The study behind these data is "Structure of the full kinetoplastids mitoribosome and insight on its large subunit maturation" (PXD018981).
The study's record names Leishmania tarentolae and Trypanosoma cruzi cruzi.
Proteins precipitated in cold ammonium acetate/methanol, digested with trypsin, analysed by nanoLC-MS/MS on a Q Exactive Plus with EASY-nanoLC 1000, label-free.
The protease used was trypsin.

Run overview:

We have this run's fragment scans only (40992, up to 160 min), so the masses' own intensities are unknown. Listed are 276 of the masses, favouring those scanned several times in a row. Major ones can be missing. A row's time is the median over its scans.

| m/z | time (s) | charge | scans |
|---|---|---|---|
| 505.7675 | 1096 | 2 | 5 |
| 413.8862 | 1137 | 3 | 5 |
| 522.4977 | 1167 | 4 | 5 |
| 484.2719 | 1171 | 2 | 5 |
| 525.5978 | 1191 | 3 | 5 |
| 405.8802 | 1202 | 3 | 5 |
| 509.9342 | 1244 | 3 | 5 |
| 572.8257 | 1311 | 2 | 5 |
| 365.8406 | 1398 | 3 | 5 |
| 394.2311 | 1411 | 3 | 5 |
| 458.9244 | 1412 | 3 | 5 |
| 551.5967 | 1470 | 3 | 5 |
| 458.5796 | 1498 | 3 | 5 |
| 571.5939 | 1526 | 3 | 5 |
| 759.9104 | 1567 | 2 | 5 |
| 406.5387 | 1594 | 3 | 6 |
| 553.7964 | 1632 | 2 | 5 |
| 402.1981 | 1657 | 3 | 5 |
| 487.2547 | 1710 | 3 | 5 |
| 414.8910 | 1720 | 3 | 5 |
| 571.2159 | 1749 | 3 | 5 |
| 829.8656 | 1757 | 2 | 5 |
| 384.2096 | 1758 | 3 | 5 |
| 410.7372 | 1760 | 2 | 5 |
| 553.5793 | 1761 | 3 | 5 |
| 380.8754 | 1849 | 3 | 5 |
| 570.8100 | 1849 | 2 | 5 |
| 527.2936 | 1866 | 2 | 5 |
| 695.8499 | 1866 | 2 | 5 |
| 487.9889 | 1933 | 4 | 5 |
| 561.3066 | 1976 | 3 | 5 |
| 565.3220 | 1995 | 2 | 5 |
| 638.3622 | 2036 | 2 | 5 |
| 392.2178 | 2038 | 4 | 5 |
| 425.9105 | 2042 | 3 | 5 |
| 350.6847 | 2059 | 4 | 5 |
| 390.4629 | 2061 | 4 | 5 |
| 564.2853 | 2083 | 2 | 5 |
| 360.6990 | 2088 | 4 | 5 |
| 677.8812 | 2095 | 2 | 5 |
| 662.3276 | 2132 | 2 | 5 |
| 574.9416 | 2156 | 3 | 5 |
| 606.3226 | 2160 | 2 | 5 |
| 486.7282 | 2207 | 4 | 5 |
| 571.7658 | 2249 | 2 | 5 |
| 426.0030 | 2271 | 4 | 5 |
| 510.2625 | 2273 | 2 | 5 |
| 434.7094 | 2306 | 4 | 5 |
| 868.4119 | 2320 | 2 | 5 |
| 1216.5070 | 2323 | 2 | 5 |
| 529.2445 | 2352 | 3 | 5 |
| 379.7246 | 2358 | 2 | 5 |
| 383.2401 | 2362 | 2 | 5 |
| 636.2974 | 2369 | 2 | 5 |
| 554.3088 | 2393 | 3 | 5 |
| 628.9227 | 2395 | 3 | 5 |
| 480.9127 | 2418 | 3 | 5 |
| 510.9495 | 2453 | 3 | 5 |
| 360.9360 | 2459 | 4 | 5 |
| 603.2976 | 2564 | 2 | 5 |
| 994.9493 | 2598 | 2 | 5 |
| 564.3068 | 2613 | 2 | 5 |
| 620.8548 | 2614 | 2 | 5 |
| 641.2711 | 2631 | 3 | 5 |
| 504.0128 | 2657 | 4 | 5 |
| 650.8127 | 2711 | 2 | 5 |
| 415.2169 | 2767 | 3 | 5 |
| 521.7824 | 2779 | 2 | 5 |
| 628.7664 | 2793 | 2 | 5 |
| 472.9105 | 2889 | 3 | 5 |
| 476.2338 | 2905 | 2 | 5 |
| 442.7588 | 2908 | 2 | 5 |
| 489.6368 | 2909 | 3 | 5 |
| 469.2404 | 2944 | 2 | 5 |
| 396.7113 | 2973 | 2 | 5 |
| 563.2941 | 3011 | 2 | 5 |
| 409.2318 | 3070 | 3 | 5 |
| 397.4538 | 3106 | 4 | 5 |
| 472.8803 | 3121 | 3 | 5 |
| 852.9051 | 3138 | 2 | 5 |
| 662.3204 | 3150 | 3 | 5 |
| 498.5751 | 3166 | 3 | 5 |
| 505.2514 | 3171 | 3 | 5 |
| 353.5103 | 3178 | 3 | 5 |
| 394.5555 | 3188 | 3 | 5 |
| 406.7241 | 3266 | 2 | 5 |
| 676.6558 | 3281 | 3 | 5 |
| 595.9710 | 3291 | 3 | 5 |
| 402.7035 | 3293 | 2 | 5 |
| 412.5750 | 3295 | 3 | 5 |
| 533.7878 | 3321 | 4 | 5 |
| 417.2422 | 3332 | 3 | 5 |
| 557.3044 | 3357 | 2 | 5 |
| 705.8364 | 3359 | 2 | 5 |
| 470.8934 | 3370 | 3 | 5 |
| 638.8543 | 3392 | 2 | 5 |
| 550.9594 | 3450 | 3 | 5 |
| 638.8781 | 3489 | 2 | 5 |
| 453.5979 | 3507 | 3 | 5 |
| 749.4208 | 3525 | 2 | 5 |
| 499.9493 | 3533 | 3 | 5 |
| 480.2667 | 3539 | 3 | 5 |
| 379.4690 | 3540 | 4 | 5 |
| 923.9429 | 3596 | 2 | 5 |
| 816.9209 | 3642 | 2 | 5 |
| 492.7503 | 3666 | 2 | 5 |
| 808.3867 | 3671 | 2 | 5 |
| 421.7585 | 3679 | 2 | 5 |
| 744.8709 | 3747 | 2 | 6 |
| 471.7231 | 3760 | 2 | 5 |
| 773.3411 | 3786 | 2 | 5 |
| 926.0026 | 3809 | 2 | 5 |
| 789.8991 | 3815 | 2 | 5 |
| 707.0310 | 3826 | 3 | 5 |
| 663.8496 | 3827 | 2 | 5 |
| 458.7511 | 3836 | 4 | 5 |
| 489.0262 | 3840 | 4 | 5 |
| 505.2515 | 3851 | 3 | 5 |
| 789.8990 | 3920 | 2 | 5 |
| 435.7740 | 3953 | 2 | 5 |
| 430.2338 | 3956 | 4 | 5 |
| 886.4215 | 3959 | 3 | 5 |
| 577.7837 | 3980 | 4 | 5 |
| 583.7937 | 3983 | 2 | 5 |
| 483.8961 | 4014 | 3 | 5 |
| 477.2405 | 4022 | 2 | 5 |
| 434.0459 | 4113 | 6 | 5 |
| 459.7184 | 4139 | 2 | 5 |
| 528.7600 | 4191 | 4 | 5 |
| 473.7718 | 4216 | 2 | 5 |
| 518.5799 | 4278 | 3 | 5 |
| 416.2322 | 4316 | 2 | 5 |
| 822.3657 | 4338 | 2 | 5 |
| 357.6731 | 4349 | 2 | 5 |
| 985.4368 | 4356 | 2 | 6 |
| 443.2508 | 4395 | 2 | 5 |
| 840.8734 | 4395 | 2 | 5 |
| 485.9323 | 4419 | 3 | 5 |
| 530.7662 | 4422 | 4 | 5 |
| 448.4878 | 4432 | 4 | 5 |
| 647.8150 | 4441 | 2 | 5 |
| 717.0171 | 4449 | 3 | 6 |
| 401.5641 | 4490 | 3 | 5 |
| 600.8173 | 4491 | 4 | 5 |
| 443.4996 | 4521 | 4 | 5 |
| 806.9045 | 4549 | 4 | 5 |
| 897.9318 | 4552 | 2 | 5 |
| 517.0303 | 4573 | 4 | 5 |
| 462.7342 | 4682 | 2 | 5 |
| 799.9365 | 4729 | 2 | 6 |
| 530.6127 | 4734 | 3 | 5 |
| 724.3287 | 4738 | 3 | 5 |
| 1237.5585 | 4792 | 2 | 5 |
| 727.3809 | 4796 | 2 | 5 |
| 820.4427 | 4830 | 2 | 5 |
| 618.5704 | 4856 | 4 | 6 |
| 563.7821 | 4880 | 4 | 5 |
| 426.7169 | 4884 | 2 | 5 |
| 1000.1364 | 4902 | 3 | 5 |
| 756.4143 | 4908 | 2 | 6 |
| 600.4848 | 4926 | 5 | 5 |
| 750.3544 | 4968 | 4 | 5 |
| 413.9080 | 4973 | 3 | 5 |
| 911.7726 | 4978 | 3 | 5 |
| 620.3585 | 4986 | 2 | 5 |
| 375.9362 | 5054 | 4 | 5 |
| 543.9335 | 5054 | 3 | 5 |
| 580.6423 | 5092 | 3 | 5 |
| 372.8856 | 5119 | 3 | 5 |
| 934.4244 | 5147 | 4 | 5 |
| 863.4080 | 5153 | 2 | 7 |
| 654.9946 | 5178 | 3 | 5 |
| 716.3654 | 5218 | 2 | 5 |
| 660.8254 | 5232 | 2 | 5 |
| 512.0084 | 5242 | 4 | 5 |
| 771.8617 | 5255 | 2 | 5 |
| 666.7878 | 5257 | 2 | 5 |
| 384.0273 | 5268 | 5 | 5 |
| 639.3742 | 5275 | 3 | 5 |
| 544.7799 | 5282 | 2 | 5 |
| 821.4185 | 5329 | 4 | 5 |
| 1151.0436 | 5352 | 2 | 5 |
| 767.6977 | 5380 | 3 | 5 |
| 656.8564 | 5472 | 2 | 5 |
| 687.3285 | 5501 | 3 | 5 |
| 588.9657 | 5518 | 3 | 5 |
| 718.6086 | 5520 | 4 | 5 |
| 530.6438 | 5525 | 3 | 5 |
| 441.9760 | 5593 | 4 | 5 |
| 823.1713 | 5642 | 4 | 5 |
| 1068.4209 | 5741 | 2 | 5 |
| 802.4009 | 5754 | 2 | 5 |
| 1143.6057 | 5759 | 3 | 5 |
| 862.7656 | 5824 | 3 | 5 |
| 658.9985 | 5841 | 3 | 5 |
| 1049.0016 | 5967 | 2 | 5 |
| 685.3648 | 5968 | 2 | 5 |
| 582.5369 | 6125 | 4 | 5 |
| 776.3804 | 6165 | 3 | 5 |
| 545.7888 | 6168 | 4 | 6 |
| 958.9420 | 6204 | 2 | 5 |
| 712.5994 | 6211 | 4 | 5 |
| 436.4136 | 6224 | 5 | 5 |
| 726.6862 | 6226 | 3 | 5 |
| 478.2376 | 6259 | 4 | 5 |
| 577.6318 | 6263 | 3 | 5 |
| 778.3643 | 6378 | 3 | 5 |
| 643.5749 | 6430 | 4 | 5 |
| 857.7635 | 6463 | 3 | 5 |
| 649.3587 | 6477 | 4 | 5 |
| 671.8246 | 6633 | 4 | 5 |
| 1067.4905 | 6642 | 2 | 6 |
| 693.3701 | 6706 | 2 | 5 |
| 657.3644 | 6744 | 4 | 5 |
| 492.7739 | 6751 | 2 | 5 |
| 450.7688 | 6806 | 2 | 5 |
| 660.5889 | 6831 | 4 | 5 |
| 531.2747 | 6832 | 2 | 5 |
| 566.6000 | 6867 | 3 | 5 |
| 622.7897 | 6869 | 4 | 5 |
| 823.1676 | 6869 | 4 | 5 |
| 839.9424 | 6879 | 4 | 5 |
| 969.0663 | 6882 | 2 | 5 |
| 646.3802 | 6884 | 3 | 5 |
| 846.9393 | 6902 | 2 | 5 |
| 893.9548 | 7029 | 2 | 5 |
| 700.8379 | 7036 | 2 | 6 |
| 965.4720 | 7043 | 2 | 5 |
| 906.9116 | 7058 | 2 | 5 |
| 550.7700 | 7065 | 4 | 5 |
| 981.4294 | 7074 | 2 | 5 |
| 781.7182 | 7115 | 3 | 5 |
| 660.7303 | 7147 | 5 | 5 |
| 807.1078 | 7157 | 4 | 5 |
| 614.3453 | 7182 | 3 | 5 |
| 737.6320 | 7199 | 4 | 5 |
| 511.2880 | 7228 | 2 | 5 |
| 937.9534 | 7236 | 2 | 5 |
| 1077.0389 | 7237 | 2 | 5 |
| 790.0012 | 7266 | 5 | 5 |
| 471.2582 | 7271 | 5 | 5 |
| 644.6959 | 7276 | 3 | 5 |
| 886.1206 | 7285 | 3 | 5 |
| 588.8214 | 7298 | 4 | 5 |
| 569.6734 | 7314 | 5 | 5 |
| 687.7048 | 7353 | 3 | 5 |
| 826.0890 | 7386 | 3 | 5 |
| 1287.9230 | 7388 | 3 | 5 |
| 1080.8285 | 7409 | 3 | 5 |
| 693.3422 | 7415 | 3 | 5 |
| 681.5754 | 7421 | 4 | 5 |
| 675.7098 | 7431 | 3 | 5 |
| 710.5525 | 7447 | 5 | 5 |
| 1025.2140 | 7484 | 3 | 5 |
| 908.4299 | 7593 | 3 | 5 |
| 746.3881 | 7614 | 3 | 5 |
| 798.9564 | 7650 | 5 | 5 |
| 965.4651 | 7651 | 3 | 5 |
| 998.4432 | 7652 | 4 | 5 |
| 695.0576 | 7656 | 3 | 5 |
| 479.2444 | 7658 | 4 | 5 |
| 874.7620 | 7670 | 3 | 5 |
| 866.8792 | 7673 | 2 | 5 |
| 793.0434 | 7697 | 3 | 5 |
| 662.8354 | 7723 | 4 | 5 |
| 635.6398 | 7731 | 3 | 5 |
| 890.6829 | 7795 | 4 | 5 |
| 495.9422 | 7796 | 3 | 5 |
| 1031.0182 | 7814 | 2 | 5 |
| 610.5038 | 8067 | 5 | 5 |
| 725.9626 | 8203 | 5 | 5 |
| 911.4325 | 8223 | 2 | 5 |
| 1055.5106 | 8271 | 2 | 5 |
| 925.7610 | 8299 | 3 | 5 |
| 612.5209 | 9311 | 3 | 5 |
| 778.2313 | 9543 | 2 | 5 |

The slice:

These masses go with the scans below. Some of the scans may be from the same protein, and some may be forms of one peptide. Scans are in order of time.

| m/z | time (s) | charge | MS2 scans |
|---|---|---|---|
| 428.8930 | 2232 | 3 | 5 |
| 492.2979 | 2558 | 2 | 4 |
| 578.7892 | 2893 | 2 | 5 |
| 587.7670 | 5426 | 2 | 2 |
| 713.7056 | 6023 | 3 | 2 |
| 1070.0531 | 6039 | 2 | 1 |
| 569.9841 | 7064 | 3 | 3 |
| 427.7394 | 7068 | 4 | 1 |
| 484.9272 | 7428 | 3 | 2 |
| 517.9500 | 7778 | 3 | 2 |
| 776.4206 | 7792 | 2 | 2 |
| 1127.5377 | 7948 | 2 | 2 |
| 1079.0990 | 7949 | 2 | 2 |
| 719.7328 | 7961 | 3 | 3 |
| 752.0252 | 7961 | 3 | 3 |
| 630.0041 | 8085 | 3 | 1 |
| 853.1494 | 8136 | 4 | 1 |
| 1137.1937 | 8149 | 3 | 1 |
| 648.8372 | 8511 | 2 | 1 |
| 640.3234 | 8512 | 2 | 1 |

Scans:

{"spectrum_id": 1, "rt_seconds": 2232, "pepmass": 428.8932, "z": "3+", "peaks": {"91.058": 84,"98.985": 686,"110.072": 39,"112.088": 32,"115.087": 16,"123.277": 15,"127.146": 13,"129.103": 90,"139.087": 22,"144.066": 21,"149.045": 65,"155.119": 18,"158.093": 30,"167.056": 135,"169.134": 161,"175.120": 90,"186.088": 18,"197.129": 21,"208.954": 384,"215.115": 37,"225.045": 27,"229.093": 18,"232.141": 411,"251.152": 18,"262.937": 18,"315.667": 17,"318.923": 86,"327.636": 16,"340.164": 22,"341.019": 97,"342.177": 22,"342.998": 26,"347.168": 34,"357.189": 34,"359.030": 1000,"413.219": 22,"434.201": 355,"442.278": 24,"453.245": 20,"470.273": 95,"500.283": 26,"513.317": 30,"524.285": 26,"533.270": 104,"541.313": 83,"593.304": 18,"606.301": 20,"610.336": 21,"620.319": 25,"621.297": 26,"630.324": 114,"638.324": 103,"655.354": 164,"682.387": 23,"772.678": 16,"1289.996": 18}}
Fragment ions:
mz,ion
175.120,y1 +R
232.141,y2 +G
347.168,y3 +N(deam)
434.201,y4 +S
533.270,y5 +V
630.324,y6 +P
315.667,y6^2
357.189,b3 +KNN
470.273,b4 +I
541.313,b5 +A
655.354,b6 +N
158.093,y1-17
215.115,y2-17
340.164,b3-17
453.245,b4-17
524.285,b5-17
638.324,b6-17
442.278,a4
513.317,a5
342.177,int NNI
413.219,int NNIA
112.088,imm. R-17
Call: KNNIANPVSN(deam)GR
Match probability: 99%
Not ruled out: none

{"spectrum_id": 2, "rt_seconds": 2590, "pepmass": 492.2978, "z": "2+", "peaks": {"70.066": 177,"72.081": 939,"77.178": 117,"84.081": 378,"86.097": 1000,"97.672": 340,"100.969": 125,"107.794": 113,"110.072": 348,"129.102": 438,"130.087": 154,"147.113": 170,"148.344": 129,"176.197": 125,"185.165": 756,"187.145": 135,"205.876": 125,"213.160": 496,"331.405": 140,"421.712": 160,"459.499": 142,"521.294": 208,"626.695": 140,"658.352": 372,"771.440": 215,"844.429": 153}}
Fragment ions:
mz,ion
147.113,y1 +K
521.294,y5
658.352,y6 +H
771.440,y7 +L
213.160,b2 +VL
129.102,y1-18
130.087,y1-17
185.165,a2
72.081,imm. V
84.081,imm. K-17
86.097,imm. L/I
110.072,imm. H
Call: VLLHVSTSK
Match probability: 99%
Not ruled out: none

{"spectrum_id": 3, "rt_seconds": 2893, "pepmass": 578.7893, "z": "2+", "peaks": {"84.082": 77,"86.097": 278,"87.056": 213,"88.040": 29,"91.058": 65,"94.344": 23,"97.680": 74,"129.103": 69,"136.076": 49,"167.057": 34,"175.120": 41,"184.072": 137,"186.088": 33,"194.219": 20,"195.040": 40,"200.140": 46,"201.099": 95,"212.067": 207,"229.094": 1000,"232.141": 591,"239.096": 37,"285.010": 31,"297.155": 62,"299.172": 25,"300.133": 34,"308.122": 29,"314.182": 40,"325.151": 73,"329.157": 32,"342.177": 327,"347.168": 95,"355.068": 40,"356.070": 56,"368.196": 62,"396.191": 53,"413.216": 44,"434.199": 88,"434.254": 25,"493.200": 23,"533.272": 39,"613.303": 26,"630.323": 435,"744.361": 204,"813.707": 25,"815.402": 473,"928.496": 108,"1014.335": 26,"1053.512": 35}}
Against scan 1, the neutral mass is about 128.09 Da lighter. Shared peaks include scan 1's y1, y2, y3, y4, y5 and y6. Shifted by that mass: that scan's b3 to 229.094 (b2 here), b4 to 342.177 (b3 here), b5 to 413.216 (b4 here).
Fragment ions:
mz,ion
175.120,y1 +R
232.141,y2 +G
347.168,y3 +N(deam)
434.199,y4 +S
533.272,y5 +V
630.323,y6 +P
744.361,y7 +N
815.402,y8 +A
928.496,y9 +I
229.094,b2 +NN
342.177,b3 +I
413.216,b4 +A
329.157,y3-18
613.303,y6-17
212.067,b2-17
325.151,b3-17
396.191,b4-17
87.056,a1
201.099,a2
314.182,a3
186.088,int AN
299.172,int NIA
86.097,imm. L/I
Call: NNIANPVSN(deam)GR
Match probability: 99%
Not ruled out: none

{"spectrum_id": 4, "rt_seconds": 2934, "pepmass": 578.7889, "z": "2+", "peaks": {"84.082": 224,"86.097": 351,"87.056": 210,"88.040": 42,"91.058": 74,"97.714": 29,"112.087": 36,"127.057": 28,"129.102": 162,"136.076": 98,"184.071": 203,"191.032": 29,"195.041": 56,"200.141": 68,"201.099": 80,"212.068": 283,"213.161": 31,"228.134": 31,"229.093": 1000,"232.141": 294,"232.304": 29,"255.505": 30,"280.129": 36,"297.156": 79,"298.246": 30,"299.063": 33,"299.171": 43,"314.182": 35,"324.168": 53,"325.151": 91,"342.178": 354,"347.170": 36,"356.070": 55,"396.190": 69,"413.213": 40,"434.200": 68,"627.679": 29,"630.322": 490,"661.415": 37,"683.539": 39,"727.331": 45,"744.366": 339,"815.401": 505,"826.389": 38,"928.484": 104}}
The same precursor as scan 3. Recurring here: scan 3's b4, y2, y3, y4, y6, y7, y8 and y9.
Fragment ions:
mz,ion
232.141,y2 +GR
347.170,y3 +N(deam)
434.200,y4 +S
630.322,y6 +PV
744.366,y7 +N
815.401,y8 +A
928.484,y9 +I
229.093,b2 +NN
342.178,b3 +I
413.213,b4 +A
727.331,y7-17
212.068,b2-17
324.168,b3-18
325.151,b3-17
396.190,b4-17
87.056,a1
201.099,a2
314.182,a3
200.141,int NI-28
228.134,int NI
299.171,int NIA
86.097,imm. L/I
112.087,imm. R-17
Call: NNIANPVSN(deam)GR
Match probability: 99%
Not ruled out: none

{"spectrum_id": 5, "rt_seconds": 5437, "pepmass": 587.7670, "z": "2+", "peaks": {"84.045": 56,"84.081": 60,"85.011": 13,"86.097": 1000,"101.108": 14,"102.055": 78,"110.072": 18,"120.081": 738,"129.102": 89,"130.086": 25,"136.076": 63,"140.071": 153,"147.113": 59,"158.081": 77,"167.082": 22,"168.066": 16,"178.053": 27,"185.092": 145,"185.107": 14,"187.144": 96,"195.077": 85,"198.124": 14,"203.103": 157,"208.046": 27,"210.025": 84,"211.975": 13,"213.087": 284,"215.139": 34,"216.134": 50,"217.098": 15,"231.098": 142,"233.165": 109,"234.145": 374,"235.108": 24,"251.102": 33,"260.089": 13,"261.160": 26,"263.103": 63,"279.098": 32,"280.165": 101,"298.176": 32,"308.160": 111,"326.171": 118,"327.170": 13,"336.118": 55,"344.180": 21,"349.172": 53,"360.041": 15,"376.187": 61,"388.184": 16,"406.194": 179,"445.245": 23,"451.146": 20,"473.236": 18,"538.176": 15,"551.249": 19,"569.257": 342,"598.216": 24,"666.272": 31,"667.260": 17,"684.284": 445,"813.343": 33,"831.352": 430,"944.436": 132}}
Fragment ions:
mz,ion
147.113,y1 +K
234.145,y2 +S
349.172,y3 +D
406.194,y4 +G
569.257,y5 +Y
684.284,y6 +D
831.352,y7 +F
944.436,y8 +L
231.098,b2 +ET
344.180,b3 +L
129.102,y1-18
130.086,y1-17
216.134,y2-18
388.184,y4-18
551.249,y5-18
666.272,y6-18
667.260,y6-17
813.343,y7-18
213.087,b2-18
326.171,b3-18
473.236,b4-18
102.055,a1
203.103,a2
187.144,int TL-28
215.139,int TL
233.165,int LF-28
235.108,int FD-28
251.102,int DY-28
260.089,int GDS
261.160,int LF
263.103,int FD
279.098,int DY
336.118,int DYG
376.187,int LFD
451.146,int DYGD
84.045,imm. E-18
84.081,imm. K-17
86.097,imm. L/I
101.108,imm. K
120.081,imm. F
136.076,imm. Y
Call: ETLFDYGDSK
Match probability: 99%
Not ruled out: none

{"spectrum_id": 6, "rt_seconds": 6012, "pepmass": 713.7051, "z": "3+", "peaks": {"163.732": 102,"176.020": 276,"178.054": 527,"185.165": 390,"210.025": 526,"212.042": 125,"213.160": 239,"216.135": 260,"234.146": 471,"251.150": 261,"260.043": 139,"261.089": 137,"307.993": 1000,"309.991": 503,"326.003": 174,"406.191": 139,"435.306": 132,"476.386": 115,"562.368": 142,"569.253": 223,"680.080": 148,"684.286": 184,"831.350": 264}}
Against scan 5, this peptide measures about 964.57 Da heavier. The peaks in common include that scan's y2, y4, y5, y6 and y7.
Fragment ions:
mz,ion
234.146,y2 +SK
406.191,y4 +GD
569.253,y5 +Y
684.286,y6 +D
831.350,y7 +F
213.160,b2 +VL
562.368,b5 +LHV
216.135,y2-18
185.165,a2
Call: VLLHVSTSKETLFDYGDSK
Match probability: 90%
Not ruled out: none

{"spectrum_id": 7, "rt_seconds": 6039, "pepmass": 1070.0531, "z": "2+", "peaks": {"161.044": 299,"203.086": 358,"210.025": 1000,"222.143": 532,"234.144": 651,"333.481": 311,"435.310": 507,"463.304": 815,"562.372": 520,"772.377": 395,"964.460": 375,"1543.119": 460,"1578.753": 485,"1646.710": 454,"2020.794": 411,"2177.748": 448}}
Fragment ions:
mz,ion
234.144,y2 +SK
463.304,b4
562.372,b5 +V
435.310,a4
Call: VLLHVSTSKETLFDYGDSK
Match probability: 60%
Not ruled out: something unlisted (prob. 40%)

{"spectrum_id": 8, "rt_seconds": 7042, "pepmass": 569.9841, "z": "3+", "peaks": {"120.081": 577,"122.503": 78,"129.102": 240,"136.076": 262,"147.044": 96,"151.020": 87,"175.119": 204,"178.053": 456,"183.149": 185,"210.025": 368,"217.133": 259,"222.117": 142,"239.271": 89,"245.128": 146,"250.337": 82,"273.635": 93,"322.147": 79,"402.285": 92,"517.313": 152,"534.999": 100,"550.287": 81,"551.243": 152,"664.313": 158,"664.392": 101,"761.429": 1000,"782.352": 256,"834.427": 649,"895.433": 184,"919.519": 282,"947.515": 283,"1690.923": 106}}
Fragment ions:
mz,ion
175.119,y1 +R
402.285,y3 +KV
517.313,y4 +D
761.429,y6 +PF
551.243,b4
664.313,b5 +I
834.427,b7 +LG
947.515,b8 +I
919.519,a8
217.133,int PF-28
245.128,int PF
120.081,imm. F
Call: RC(cam)SFILGIPFDKVR
Match probability: 99%
Not ruled out: none

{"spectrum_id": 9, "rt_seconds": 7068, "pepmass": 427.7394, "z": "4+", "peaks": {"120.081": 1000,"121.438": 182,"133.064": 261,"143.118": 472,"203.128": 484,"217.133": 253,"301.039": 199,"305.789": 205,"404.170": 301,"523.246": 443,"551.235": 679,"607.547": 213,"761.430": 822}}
Fragment ions:
mz,ion
761.430,y6
404.170,b3 +RC(cam)S
551.235,b4 +F
523.246,a4
120.081,imm. F
Call: RC(cam)SFILGIPFDKVR
Match probability: 60%
Not ruled out: something unlisted (prob. 40%)

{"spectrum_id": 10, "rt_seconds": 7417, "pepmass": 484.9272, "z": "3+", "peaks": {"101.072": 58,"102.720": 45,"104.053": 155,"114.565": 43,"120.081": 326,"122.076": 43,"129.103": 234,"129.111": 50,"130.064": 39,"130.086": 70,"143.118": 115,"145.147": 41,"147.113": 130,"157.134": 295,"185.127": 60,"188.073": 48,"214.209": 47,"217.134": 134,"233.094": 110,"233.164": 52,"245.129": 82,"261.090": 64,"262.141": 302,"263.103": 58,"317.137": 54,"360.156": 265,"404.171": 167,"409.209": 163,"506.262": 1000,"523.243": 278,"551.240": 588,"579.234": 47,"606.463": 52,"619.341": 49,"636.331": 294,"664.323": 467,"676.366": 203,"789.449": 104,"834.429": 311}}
Compared with scan 8, this peptide measures about 255.17 Da lighter. Recurring here: that scan's b4, b5 and b7. Shifted by that mass: scan 8's y3 to 147.113 (y1 here), y4 to 262.141 (y2 here), y6 to 506.262 (y4 here).
Fragment ions:
mz,ion
147.113,y1 +K
262.141,y2 +D
409.209,y3 +F
506.262,y4 +P
619.341,y5 +I
676.366,y6 +G
789.449,y7 +L
317.137,b2 +RC(cam)
404.171,b3 +S
551.240,b4 +F
664.323,b5 +I
834.429,b7 +LG
129.103,y1-18
130.086,y1-17
523.243,a4
636.331,a5
217.134,int PF-28
245.129,int PF
263.103,int FD
360.156,int PFD
120.081,imm. F
Call: RC(cam)SFILGIPFDK
Match probability: 99%
Not ruled out: none

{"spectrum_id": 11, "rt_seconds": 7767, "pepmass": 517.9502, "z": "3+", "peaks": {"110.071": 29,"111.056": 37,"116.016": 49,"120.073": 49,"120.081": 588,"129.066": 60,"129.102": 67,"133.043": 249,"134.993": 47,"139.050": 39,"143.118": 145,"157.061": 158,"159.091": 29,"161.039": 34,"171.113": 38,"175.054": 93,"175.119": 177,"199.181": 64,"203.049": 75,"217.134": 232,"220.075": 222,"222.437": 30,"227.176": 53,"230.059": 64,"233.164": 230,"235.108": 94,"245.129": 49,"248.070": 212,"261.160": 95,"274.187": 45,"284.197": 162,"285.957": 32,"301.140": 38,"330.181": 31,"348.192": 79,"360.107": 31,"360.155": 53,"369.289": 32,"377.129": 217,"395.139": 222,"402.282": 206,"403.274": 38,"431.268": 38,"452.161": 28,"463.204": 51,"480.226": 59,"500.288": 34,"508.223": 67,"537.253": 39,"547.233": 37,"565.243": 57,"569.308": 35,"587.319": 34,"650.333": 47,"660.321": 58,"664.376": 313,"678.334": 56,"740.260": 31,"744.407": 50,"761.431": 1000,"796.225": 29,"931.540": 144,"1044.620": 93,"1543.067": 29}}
Compared with scan 8, the neutral mass is about 156.10 Da lighter. Shared peaks include scan 8's y1, y3 and y6. Moved by the same mass: scan 8's b4 to 395.139 (b3 here), b5 to 508.223 (b4 here), b7 to 678.334 (b6 here).
Fragment ions:
mz,ion
175.119,y1 +R
274.187,y2 +V
402.282,y3 +K
664.376,y5 +FD
761.431,y6 +P
931.540,y8 +GI
1044.620,y9 +L
248.070,b2 +C(cam)S
395.139,b3 +F
508.223,b4 +I
678.334,b6 +LG
500.288,y4-17
744.407,y6-17
230.059,b2-18
377.129,b3-18
660.321,b6-18
133.043,a1
220.075,a2
480.226,a4
650.333,a6
143.118,int LG-28
171.113,int LG
199.181,int IL-28
217.134,int PF-28
227.176,int IL
233.164,int FI-28
235.108,int SF
245.129,int PF
261.160,int FI
284.197,int ILG
330.181,int SFI-18
348.192,int SFI
360.155,int PFD
431.268,int FILG
587.319,int PFDKV
120.081,imm. F
Call: C(cam)SFILGIPFDKVR
Match probability: 99%
Not ruled out: none

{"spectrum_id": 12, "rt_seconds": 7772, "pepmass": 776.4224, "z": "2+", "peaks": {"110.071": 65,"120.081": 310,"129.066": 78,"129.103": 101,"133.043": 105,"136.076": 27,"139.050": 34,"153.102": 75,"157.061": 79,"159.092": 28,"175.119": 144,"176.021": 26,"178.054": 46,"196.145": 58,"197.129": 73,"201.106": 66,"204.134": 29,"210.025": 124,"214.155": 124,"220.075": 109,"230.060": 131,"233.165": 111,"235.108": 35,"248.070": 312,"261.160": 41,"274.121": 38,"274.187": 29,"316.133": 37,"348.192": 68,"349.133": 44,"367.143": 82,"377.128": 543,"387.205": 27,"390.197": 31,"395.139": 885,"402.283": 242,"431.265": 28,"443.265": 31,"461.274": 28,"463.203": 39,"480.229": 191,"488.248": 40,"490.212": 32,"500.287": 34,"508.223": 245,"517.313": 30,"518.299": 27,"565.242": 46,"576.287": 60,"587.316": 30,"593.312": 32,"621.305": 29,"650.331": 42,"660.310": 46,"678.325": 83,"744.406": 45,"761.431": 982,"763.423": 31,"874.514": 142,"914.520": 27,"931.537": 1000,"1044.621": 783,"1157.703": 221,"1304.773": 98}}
The same neutral mass as scan 11, in a different charge state and at about the same time. Shared peaks include scan 11's b4, b6, y1, y2, y3, y6, y8 and y9.
Fragment ions:
mz,ion
175.119,y1 +R
274.187,y2 +V
402.283,y3 +K
517.313,y4 +D
761.431,y6 +PF
874.514,y7 +I
931.537,y8 +G
1044.621,y9 +L
1157.703,y10 +I
1304.773,y11 +F
248.070,b2 +C(cam)S
395.139,b3 +F
508.223,b4 +I
621.305,b5 +L
678.325,b6 +G
500.287,y4-17
744.406,y6-17
230.060,b2-18
377.128,b3-18
490.212,b4-18
133.043,a1
220.075,a2
367.143,a3
480.229,a4
593.312,a5
650.331,a6
233.165,int FI-28
235.108,int SF
261.160,int FI
348.192,int SFI
431.265,int FILG
461.274,int SFIL
488.248,int PFDK
587.316,int PFDKV
120.081,imm. F
Call: C(cam)SFILGIPFDKVR
Match probability: 99%
Not ruled out: none

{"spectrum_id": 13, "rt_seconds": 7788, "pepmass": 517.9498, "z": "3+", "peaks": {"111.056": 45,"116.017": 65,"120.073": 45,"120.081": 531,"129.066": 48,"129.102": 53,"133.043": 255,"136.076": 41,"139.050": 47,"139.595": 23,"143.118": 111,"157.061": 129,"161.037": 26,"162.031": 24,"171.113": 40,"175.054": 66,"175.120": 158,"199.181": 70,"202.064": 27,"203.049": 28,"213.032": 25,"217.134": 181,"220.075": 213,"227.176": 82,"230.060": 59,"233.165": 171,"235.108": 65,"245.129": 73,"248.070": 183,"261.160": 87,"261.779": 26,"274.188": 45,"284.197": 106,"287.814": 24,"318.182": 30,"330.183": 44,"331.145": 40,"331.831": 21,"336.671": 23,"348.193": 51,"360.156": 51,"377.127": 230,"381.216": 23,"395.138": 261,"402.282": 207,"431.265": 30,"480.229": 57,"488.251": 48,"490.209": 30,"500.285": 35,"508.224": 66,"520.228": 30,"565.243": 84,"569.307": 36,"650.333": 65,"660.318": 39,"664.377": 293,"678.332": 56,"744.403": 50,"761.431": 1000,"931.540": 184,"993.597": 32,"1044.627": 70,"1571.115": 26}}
The same precursor as scan 11 and at about the same time. Shared peaks include scan 11's b6, y1, y2, y3, y5, y6, y8 and y9.
Fragment ions:
mz,ion
175.120,y1 +R
274.188,y2 +V
402.282,y3 +K
664.377,y5 +FD
761.431,y6 +P
381.216,y6^2
931.540,y8 +GI
1044.627,y9 +L
248.070,b2 +C(cam)S
395.138,b3 +F
508.224,b4 +I
678.332,b6 +LG
500.285,y4-17
744.403,y6-17
230.060,b2-18
377.127,b3-18
490.209,b4-18
660.318,b6-18
133.043,a1
220.075,a2
480.229,a4
650.333,a6
143.118,int LG-28
171.113,int LG
199.181,int IL-28
217.134,int PF-28
227.176,int IL
233.165,int FI-28
235.108,int SF
245.129,int PF
261.160,int FI
284.197,int ILG
330.183,int SFI-18
348.193,int SFI
360.156,int PFD
431.265,int FILG
488.251,int PFDK
120.081,imm. F
Call: C(cam)SFILGIPFDKVR
Match probability: 99%
Not ruled out: none

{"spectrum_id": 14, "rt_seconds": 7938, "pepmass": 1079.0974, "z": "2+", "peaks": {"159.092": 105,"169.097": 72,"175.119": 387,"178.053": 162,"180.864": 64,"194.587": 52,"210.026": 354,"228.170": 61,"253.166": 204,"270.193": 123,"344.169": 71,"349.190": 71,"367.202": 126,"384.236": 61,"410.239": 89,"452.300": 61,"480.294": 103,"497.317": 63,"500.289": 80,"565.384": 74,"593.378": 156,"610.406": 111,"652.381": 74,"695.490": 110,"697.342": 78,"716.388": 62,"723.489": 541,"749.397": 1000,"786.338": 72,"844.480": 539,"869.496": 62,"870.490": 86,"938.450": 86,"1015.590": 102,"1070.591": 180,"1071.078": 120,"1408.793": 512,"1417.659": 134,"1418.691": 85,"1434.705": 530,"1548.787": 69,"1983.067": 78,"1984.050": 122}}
Fragment ions:
mz,ion
175.119,y1 +R
749.397,y6
1434.705,y12
270.193,b2 +IR
384.236,b3 +N
497.317,b4 +L
610.406,b5 +L
723.489,b6 +L
1408.793,b12
1983.067,b17
344.169,y2-17
253.166,b2-17
480.294,b4-17
593.378,b5-17
695.490,a6
1070.591,parent-17^2
159.092,imm. W
Call: IRNLLLPPNYVDSSTLWR
Match probability: 90%
Not ruled out: none

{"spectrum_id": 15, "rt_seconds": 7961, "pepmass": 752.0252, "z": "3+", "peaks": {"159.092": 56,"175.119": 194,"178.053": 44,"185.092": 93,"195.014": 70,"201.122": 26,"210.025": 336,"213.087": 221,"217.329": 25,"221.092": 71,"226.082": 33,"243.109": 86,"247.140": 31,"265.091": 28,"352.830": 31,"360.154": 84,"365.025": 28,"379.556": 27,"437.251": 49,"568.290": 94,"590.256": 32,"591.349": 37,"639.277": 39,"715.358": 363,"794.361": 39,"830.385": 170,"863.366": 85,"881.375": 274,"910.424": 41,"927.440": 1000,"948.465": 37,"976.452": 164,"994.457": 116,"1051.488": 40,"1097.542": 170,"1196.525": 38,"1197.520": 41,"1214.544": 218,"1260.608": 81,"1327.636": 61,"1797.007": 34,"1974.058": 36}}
Fragment ions:
mz,ion
175.119,y1 +R
437.251,y3 +YV
568.290,y4 +M
715.358,y5 +F
830.385,y6 +D
927.440,y7 +P
1097.542,y9 +GL
1260.608,y10 +Y
243.109,b2 +NQ
881.375,b8
994.457,b9 +I
1214.544,b11 +YG
1327.636,b12 +L
226.082,b2-17
863.366,b8-18
976.452,b9-18
1196.525,b11-18
1197.520,b11-17
185.092,int PD-28
201.122,int SI
213.087,int PD
221.092,int YG
360.154,int PDF
Call: NQIAHDDSIYGLPDFMYVR
Match probability: 99%
Not ruled out: none

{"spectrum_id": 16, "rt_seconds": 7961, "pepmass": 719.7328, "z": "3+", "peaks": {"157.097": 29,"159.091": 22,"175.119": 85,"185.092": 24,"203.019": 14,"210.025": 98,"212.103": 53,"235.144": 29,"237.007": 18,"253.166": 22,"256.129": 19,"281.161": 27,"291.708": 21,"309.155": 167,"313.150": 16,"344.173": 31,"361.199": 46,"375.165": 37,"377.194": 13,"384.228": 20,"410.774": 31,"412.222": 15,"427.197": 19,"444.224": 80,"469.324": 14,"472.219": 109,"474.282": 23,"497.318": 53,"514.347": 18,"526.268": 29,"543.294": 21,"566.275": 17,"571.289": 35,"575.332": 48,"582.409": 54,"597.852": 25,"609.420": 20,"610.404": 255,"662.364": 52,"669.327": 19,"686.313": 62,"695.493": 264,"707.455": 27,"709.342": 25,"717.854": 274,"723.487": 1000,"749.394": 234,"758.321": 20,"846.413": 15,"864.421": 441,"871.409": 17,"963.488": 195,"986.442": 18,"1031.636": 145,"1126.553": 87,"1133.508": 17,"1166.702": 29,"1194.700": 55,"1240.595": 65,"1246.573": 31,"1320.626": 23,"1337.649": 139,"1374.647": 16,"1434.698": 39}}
The same neutral mass as scan 14, at another charge and at about the same time. Recurring here: that scan's b4, b5, b6, y1, y6 and y12.
Fragment ions:
mz,ion
175.119,y1 +R
361.199,y2 +W
474.282,y3 +L
575.332,y4 +T
662.364,y5 +S
749.394,y6 +S
864.421,y7 +D
963.488,y8 +V
1126.553,y9 +Y
1240.595,y10 +N
1337.649,y11 +P
669.327,y11^2
1434.698,y12 +P
717.854,y12^2
497.318,b4
610.404,b5 +L
723.487,b6 +L
410.774,b7^2 +P
1031.636,b9 +PN
1194.700,b10 +Y
597.852,b10^2
344.173,y2-17
846.413,y7-18
1320.626,y11-17
709.342,y12-17^2
253.166,b2-17
469.324,a4
582.409,a5
695.493,a6
1166.702,a10
212.103,int PN
309.155,int PPN
375.165,int PNY
472.219,int PPNY
571.289,int PPNYV
686.313,int PPNYVD
159.091,imm. W
Call: IRNLLLPPNYVDSSTLWR
Match probability: 99%
Not ruled out: none

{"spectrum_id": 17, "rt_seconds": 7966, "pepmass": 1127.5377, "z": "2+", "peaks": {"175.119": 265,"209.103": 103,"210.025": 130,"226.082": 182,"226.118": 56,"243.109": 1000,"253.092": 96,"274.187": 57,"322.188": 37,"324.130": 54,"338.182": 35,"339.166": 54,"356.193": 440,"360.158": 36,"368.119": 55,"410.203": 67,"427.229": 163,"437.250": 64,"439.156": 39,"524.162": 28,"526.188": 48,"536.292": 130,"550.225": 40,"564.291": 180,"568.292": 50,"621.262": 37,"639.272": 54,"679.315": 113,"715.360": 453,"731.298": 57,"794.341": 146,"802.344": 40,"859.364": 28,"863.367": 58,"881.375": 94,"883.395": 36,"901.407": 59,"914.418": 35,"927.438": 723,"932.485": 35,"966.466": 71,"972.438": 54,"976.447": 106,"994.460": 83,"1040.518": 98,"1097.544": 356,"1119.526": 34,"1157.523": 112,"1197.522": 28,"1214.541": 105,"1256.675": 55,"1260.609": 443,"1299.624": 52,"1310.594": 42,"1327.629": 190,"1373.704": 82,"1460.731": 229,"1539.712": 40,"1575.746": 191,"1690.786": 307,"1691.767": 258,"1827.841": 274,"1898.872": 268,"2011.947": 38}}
Same neutral mass as scan 15, in a different charge state and at about the same time. The peaks in common include scan 15's b12, y1, y3, y4, y5, y7, y9 and y10.
Fragment ions:
mz,ion
175.119,y1 +R
274.187,y2 +V
437.250,y3 +Y
568.292,y4 +M
715.360,y5 +F
927.438,y7 +PD
1040.518,y8 +L
1097.544,y9 +G
1260.609,y10 +Y
1373.704,y11 +I
1460.731,y12 +S
1575.746,y13 +D
1690.786,y14 +D
1827.841,y15 +H
914.418,y15^2
1898.872,y16 +A
2011.947,y17 +I
243.109,b2 +NQ
356.193,b3 +I
427.229,b4 +A
564.291,b5 +H
679.315,b6 +D
794.341,b7 +D
881.375,b8 +S
994.460,b9 +I
1157.523,b10 +Y
1214.541,b11 +G
1327.629,b12 +L
1539.712,b14 +PD
226.082,b2-17
338.182,b3-18
339.166,b3-17
410.203,b4-17
863.367,b8-18
976.447,b9-18
1197.522,b11-17
1310.594,b12-17
536.292,a5
966.466,a9
1299.624,a12
209.103,int AH
253.092,int HD
322.188,int IAH
324.130,int AHD
360.158,int PDF
368.119,int HDD
439.156,int AHDD
Call: NQIAHDDSIYGLPDFMYVR
Match probability: 99%
Not ruled out: none

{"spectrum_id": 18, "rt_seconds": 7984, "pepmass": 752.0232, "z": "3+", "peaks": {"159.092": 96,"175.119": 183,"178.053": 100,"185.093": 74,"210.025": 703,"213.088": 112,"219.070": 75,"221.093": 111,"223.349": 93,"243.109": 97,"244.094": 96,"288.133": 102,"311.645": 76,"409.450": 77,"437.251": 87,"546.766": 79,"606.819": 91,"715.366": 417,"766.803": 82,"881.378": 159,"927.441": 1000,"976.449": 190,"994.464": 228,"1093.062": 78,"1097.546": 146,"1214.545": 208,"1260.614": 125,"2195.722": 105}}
The same precursor as scan 15 and at about the same time. The peaks in common include that scan's b9, b11, y1, y3, y5, y7, y9 and y10.
Fragment ions:
mz,ion
175.119,y1 +R
437.251,y3 +YV
715.366,y5 +FM
927.441,y7 +PD
1097.546,y9 +GL
1260.614,y10 +Y
243.109,b2 +NQ
881.378,b8
994.464,b9 +I
1214.545,b11 +YG
976.449,b9-18
185.093,int PD-28
213.088,int PD
221.093,int YG
Call: NQIAHDDSIYGLPDFMYVR
Match probability: 99%
Not ruled out: none

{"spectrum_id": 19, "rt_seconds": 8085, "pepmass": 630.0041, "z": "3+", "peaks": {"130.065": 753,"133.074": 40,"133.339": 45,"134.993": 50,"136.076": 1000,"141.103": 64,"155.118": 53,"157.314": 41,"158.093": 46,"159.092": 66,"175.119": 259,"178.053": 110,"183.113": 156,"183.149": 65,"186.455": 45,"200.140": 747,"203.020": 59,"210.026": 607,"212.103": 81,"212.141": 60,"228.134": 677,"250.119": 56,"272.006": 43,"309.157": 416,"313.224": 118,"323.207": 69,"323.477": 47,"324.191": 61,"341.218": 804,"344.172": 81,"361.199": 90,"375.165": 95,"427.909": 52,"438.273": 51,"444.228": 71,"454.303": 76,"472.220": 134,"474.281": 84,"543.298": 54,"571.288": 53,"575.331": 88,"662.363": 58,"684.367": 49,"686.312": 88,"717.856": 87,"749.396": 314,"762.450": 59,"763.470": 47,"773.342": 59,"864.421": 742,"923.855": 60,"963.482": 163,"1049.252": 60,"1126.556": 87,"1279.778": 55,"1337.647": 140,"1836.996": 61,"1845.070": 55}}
Relative to scan 16, the neutral mass is about 269.19 Da lighter. Shared peaks include scan 16's y4, y5, y6, y7, y8, y9, y11 and y12^2. Moved by the same mass: that scan's b4 to 228.134 (b2 here), b5 to 341.218 (b3 here), b6 to 454.303 (b4 here), b9 to 762.450 (b7 here).
Fragment ions:
mz,ion
175.119,y1 +R
361.199,y2 +W
474.281,y3 +L
575.331,y4 +T
662.363,y5 +S
749.396,y6 +S
864.421,y7 +D
963.482,y8 +V
1126.556,y9 +Y
1337.647,y11 +PN
717.856,y12^2 +P
228.134,b2 +NL
341.218,b3 +L
454.303,b4 +L
762.450,b7 +PPN
158.093,y1-17
344.172,y2-17
323.207,b3-18
324.191,b3-17
200.140,a2
313.224,a3
212.103,int PN
309.157,int PPN
375.165,int PNY
472.220,int PPNY
571.288,int PPNYV
686.312,int PPNYVD
136.076,imm. Y
159.092,imm. W
Call: NLLLPPNYVDSSTLWR
Match probability: 99%
Not ruled out: none

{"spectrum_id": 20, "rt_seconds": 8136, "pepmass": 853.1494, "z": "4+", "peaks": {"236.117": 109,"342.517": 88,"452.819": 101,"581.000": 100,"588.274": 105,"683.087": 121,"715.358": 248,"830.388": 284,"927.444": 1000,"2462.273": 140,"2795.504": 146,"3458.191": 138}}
Compared with scan 15, this peptide measures about 1155.51 Da heavier. Shared peaks include that scan's y5, y6 and y7.
Fragment ions:
mz,ion
715.358,y5
830.388,y6 +D
927.444,y7 +P
588.274,b5-18
Call: ETLFDYGDSKNQIAHDDSIYGLPDFMYVR
Match probability: 60%
Not ruled out: something unlisted (prob. 40%)

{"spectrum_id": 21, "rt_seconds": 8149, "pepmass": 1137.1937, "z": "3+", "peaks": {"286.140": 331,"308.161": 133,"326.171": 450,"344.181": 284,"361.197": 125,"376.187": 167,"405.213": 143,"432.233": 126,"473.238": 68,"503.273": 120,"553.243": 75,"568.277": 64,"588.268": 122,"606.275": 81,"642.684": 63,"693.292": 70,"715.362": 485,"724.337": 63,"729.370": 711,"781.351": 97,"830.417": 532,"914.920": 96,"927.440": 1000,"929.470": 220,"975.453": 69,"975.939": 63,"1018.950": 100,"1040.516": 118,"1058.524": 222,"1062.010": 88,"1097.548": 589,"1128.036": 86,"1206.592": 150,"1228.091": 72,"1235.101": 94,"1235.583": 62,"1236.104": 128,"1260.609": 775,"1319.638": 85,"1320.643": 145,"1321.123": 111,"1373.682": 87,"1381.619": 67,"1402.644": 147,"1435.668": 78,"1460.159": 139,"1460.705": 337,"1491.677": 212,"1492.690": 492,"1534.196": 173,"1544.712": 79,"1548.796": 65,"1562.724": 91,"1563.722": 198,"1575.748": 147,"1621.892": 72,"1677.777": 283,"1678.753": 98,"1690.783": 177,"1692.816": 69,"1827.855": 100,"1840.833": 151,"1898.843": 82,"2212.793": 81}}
Against scan 17, the neutral mass is about 1155.50 Da heavier. Shared peaks include scan 17's y9, y10, y11, y12, y13, y14, y15 and y16.
Fragment ions:
mz,ion
715.362,y5
927.440,y7 +PD
1040.516,y8 +L
1097.548,y9 +G
1260.609,y10 +Y
1373.682,y11 +I
1460.705,y12 +S
1575.748,y13 +D
1690.783,y14 +D
1827.855,y15 +H
1898.843,y16 +A
1235.101,y21^2
1321.123,y23^2 +GD
1402.644,y24^2 +Y
1460.159,y25^2 +D
344.181,b3 +ETL
606.275,b5 +FD
1018.950,b18^2
1062.010,y18-17^2
326.171,b3-18
473.238,b4-18
588.268,b5-18
376.187,int LFD
Call: ETLFDYGDSKNQIAHDDSIYGLPDFMYVR
Match probability: 99%
Not ruled out: none
Another precursor seems to contribute: DIGFYNAGDNFEVTPEAAWR/2 at m/z 1136.52, with b3 286.140, y2 361.197, y3 432.233, y4 503.273, y6 729.370, b7 781.351, y7 830.417, y9 1058.524, y11 1319.638, y13 1491.677, y14 1562.724

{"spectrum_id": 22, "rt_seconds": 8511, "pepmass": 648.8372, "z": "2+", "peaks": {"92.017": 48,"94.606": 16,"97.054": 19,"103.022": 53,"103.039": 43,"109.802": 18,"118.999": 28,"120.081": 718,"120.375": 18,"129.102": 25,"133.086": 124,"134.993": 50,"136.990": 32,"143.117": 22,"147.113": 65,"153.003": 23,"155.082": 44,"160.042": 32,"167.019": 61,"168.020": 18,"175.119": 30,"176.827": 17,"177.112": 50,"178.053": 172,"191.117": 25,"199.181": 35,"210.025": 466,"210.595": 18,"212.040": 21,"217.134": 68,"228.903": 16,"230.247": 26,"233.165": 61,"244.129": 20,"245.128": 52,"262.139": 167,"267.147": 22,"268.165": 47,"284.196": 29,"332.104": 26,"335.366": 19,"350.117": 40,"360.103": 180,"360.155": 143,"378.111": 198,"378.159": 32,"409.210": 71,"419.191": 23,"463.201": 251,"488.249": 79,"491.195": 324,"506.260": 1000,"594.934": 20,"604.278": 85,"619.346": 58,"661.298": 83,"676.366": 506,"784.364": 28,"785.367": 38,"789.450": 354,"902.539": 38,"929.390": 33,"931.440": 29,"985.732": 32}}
Relative to scan 10, this peptide measures about 156.10 Da lighter. Shared peaks include that scan's y1, y2, y3, y4, y5, y6 and y7.
Fragment ions:
mz,ion
147.113,y1 +K
262.139,y2 +D
409.210,y3 +F
506.260,y4 +P
619.346,y5 +I
676.366,y6 +G
789.450,y7 +L
902.539,y8 +I
129.102,y1-18
244.129,y2-18
488.249,y4-18
217.134,int PF-28
245.128,int PF
268.165,int GIP
284.196,int ILG
360.155,int PFD
120.081,imm. F
Call: C(cam)SFILGIPFDK
Match probability: 99%
Not ruled out: none

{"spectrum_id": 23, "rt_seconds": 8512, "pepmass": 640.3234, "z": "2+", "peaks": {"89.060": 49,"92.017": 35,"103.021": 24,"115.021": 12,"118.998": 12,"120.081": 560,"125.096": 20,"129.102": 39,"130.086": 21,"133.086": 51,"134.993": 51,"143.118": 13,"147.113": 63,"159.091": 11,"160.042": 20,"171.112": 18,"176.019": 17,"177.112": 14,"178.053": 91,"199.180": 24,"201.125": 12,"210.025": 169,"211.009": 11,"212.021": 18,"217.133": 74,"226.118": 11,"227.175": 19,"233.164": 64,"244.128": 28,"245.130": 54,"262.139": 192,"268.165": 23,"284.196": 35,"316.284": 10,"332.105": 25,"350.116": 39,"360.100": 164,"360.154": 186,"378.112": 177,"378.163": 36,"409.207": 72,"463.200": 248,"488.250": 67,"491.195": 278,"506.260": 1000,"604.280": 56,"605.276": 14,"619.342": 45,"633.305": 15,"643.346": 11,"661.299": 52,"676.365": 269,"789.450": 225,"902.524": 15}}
Against scan 22, the neutral mass is about 17.03 Da lighter. Shared peaks include scan 22's y1, y2, y3, y4, y5, y6, y7 and y8.
Fragment ions:
mz,ion
147.113,y1 +K
262.139,y2 +D
409.207,y3 +F
506.260,y4 +P
619.342,y5 +I
676.365,y6 +G
789.450,y7 +L
902.524,y8 +I
378.112,b3 +C(pyrocam)SF
491.195,b4 +I
604.280,b5 +L
661.299,b6 +G
129.102,y1-18
130.086,y1-17
244.128,y2-18
488.250,y4-18
360.100,b3-18
350.116,a3
463.200,a4
633.305,a6
143.118,int LG-28
171.112,int LG
199.180,int IL-28
217.133,int PF-28
227.175,int IL
245.130,int PF
268.165,int GIP
284.196,int ILG
360.154,int PFD
120.081,imm. F
Call: C(pyrocam)SFILGIPFDK
Match probability: 70%
Not ruled out: something unlisted (prob. 30%)

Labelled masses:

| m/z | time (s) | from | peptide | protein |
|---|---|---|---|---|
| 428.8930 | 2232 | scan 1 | KNNIANPVSN(deam)GR | Uncharacterized protein (A0A640KPI4) |
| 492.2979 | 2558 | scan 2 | VLLHVSTSK | Uncharacterized protein (A0A640KPI4) |
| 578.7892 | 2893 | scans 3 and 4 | NNIANPVSN(deam)GR | Uncharacterized protein (A0A640KPI4) |
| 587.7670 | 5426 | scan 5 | ETLFDYGDSK | Uncharacterized protein (A0A640KPI4) |
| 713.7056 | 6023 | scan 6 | VLLHVSTSKETLFDYGDSK | Uncharacterized protein (A0A640KPI4) |
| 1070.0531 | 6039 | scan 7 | VLLHVSTSKETLFDYGDSK (uncertain) | Uncharacterized protein (A0A640KPI4), if the peptide is right |
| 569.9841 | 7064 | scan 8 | RC(cam)SFILGIPFDKVR | Uncharacterized protein (A0A640KPI4) |
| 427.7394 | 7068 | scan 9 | RC(cam)SFILGIPFDKVR (uncertain) | Uncharacterized protein (A0A640KPI4), if the peptide is right |
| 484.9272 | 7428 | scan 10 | RC(cam)SFILGIPFDK | Uncharacterized protein (A0A640KPI4) |
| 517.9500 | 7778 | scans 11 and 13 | C(cam)SFILGIPFDKVR | Uncharacterized protein (A0A640KPI4) |
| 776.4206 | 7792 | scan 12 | C(cam)SFILGIPFDKVR | Uncharacterized protein (A0A640KPI4) |
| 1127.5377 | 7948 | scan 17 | NQIAHDDSIYGLPDFMYVR | Uncharacterized protein (A0A640KPI4) |
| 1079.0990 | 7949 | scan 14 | IRNLLLPPNYVDSSTLWR | Uncharacterized protein (A0A640KPI4) |
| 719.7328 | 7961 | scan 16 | IRNLLLPPNYVDSSTLWR | Uncharacterized protein (A0A640KPI4) |
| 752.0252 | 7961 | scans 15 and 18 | NQIAHDDSIYGLPDFMYVR | Uncharacterized protein (A0A640KPI4) |
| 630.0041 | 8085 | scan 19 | NLLLPPNYVDSSTLWR | Uncharacterized protein (A0A640KPI4) |
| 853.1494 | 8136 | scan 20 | ETLFDYGDSKNQIAHDDSIYGLPDFMYVR (uncertain) | Uncharacterized protein (A0A640KPI4), if the peptide is right |
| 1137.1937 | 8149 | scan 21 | ETLFDYGDSKNQIAHDDSIYGLPDFMYVR | Uncharacterized protein (A0A640KPI4) |
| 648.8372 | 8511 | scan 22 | C(cam)SFILGIPFDK | Uncharacterized protein (A0A640KPI4) |
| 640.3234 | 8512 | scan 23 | C(pyrocam)SFILGIPFDK (uncertain) | Uncharacterized protein (A0A640KPI4), if the peptide is right |

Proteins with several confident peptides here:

- Scans 1, 2, 3, 4, 5, 6, 8, 10, 11, 12, 13, 14, 15, 16, 17, 18, 19, 21 and 22: 13 peptides of Uncharacterized protein (LtaPh_3032500, A0A640KPI4). These scans cover residues 371-420 and 453-484 of its 533 residues. Scans 7, 9, 20 and 23 may belong here too.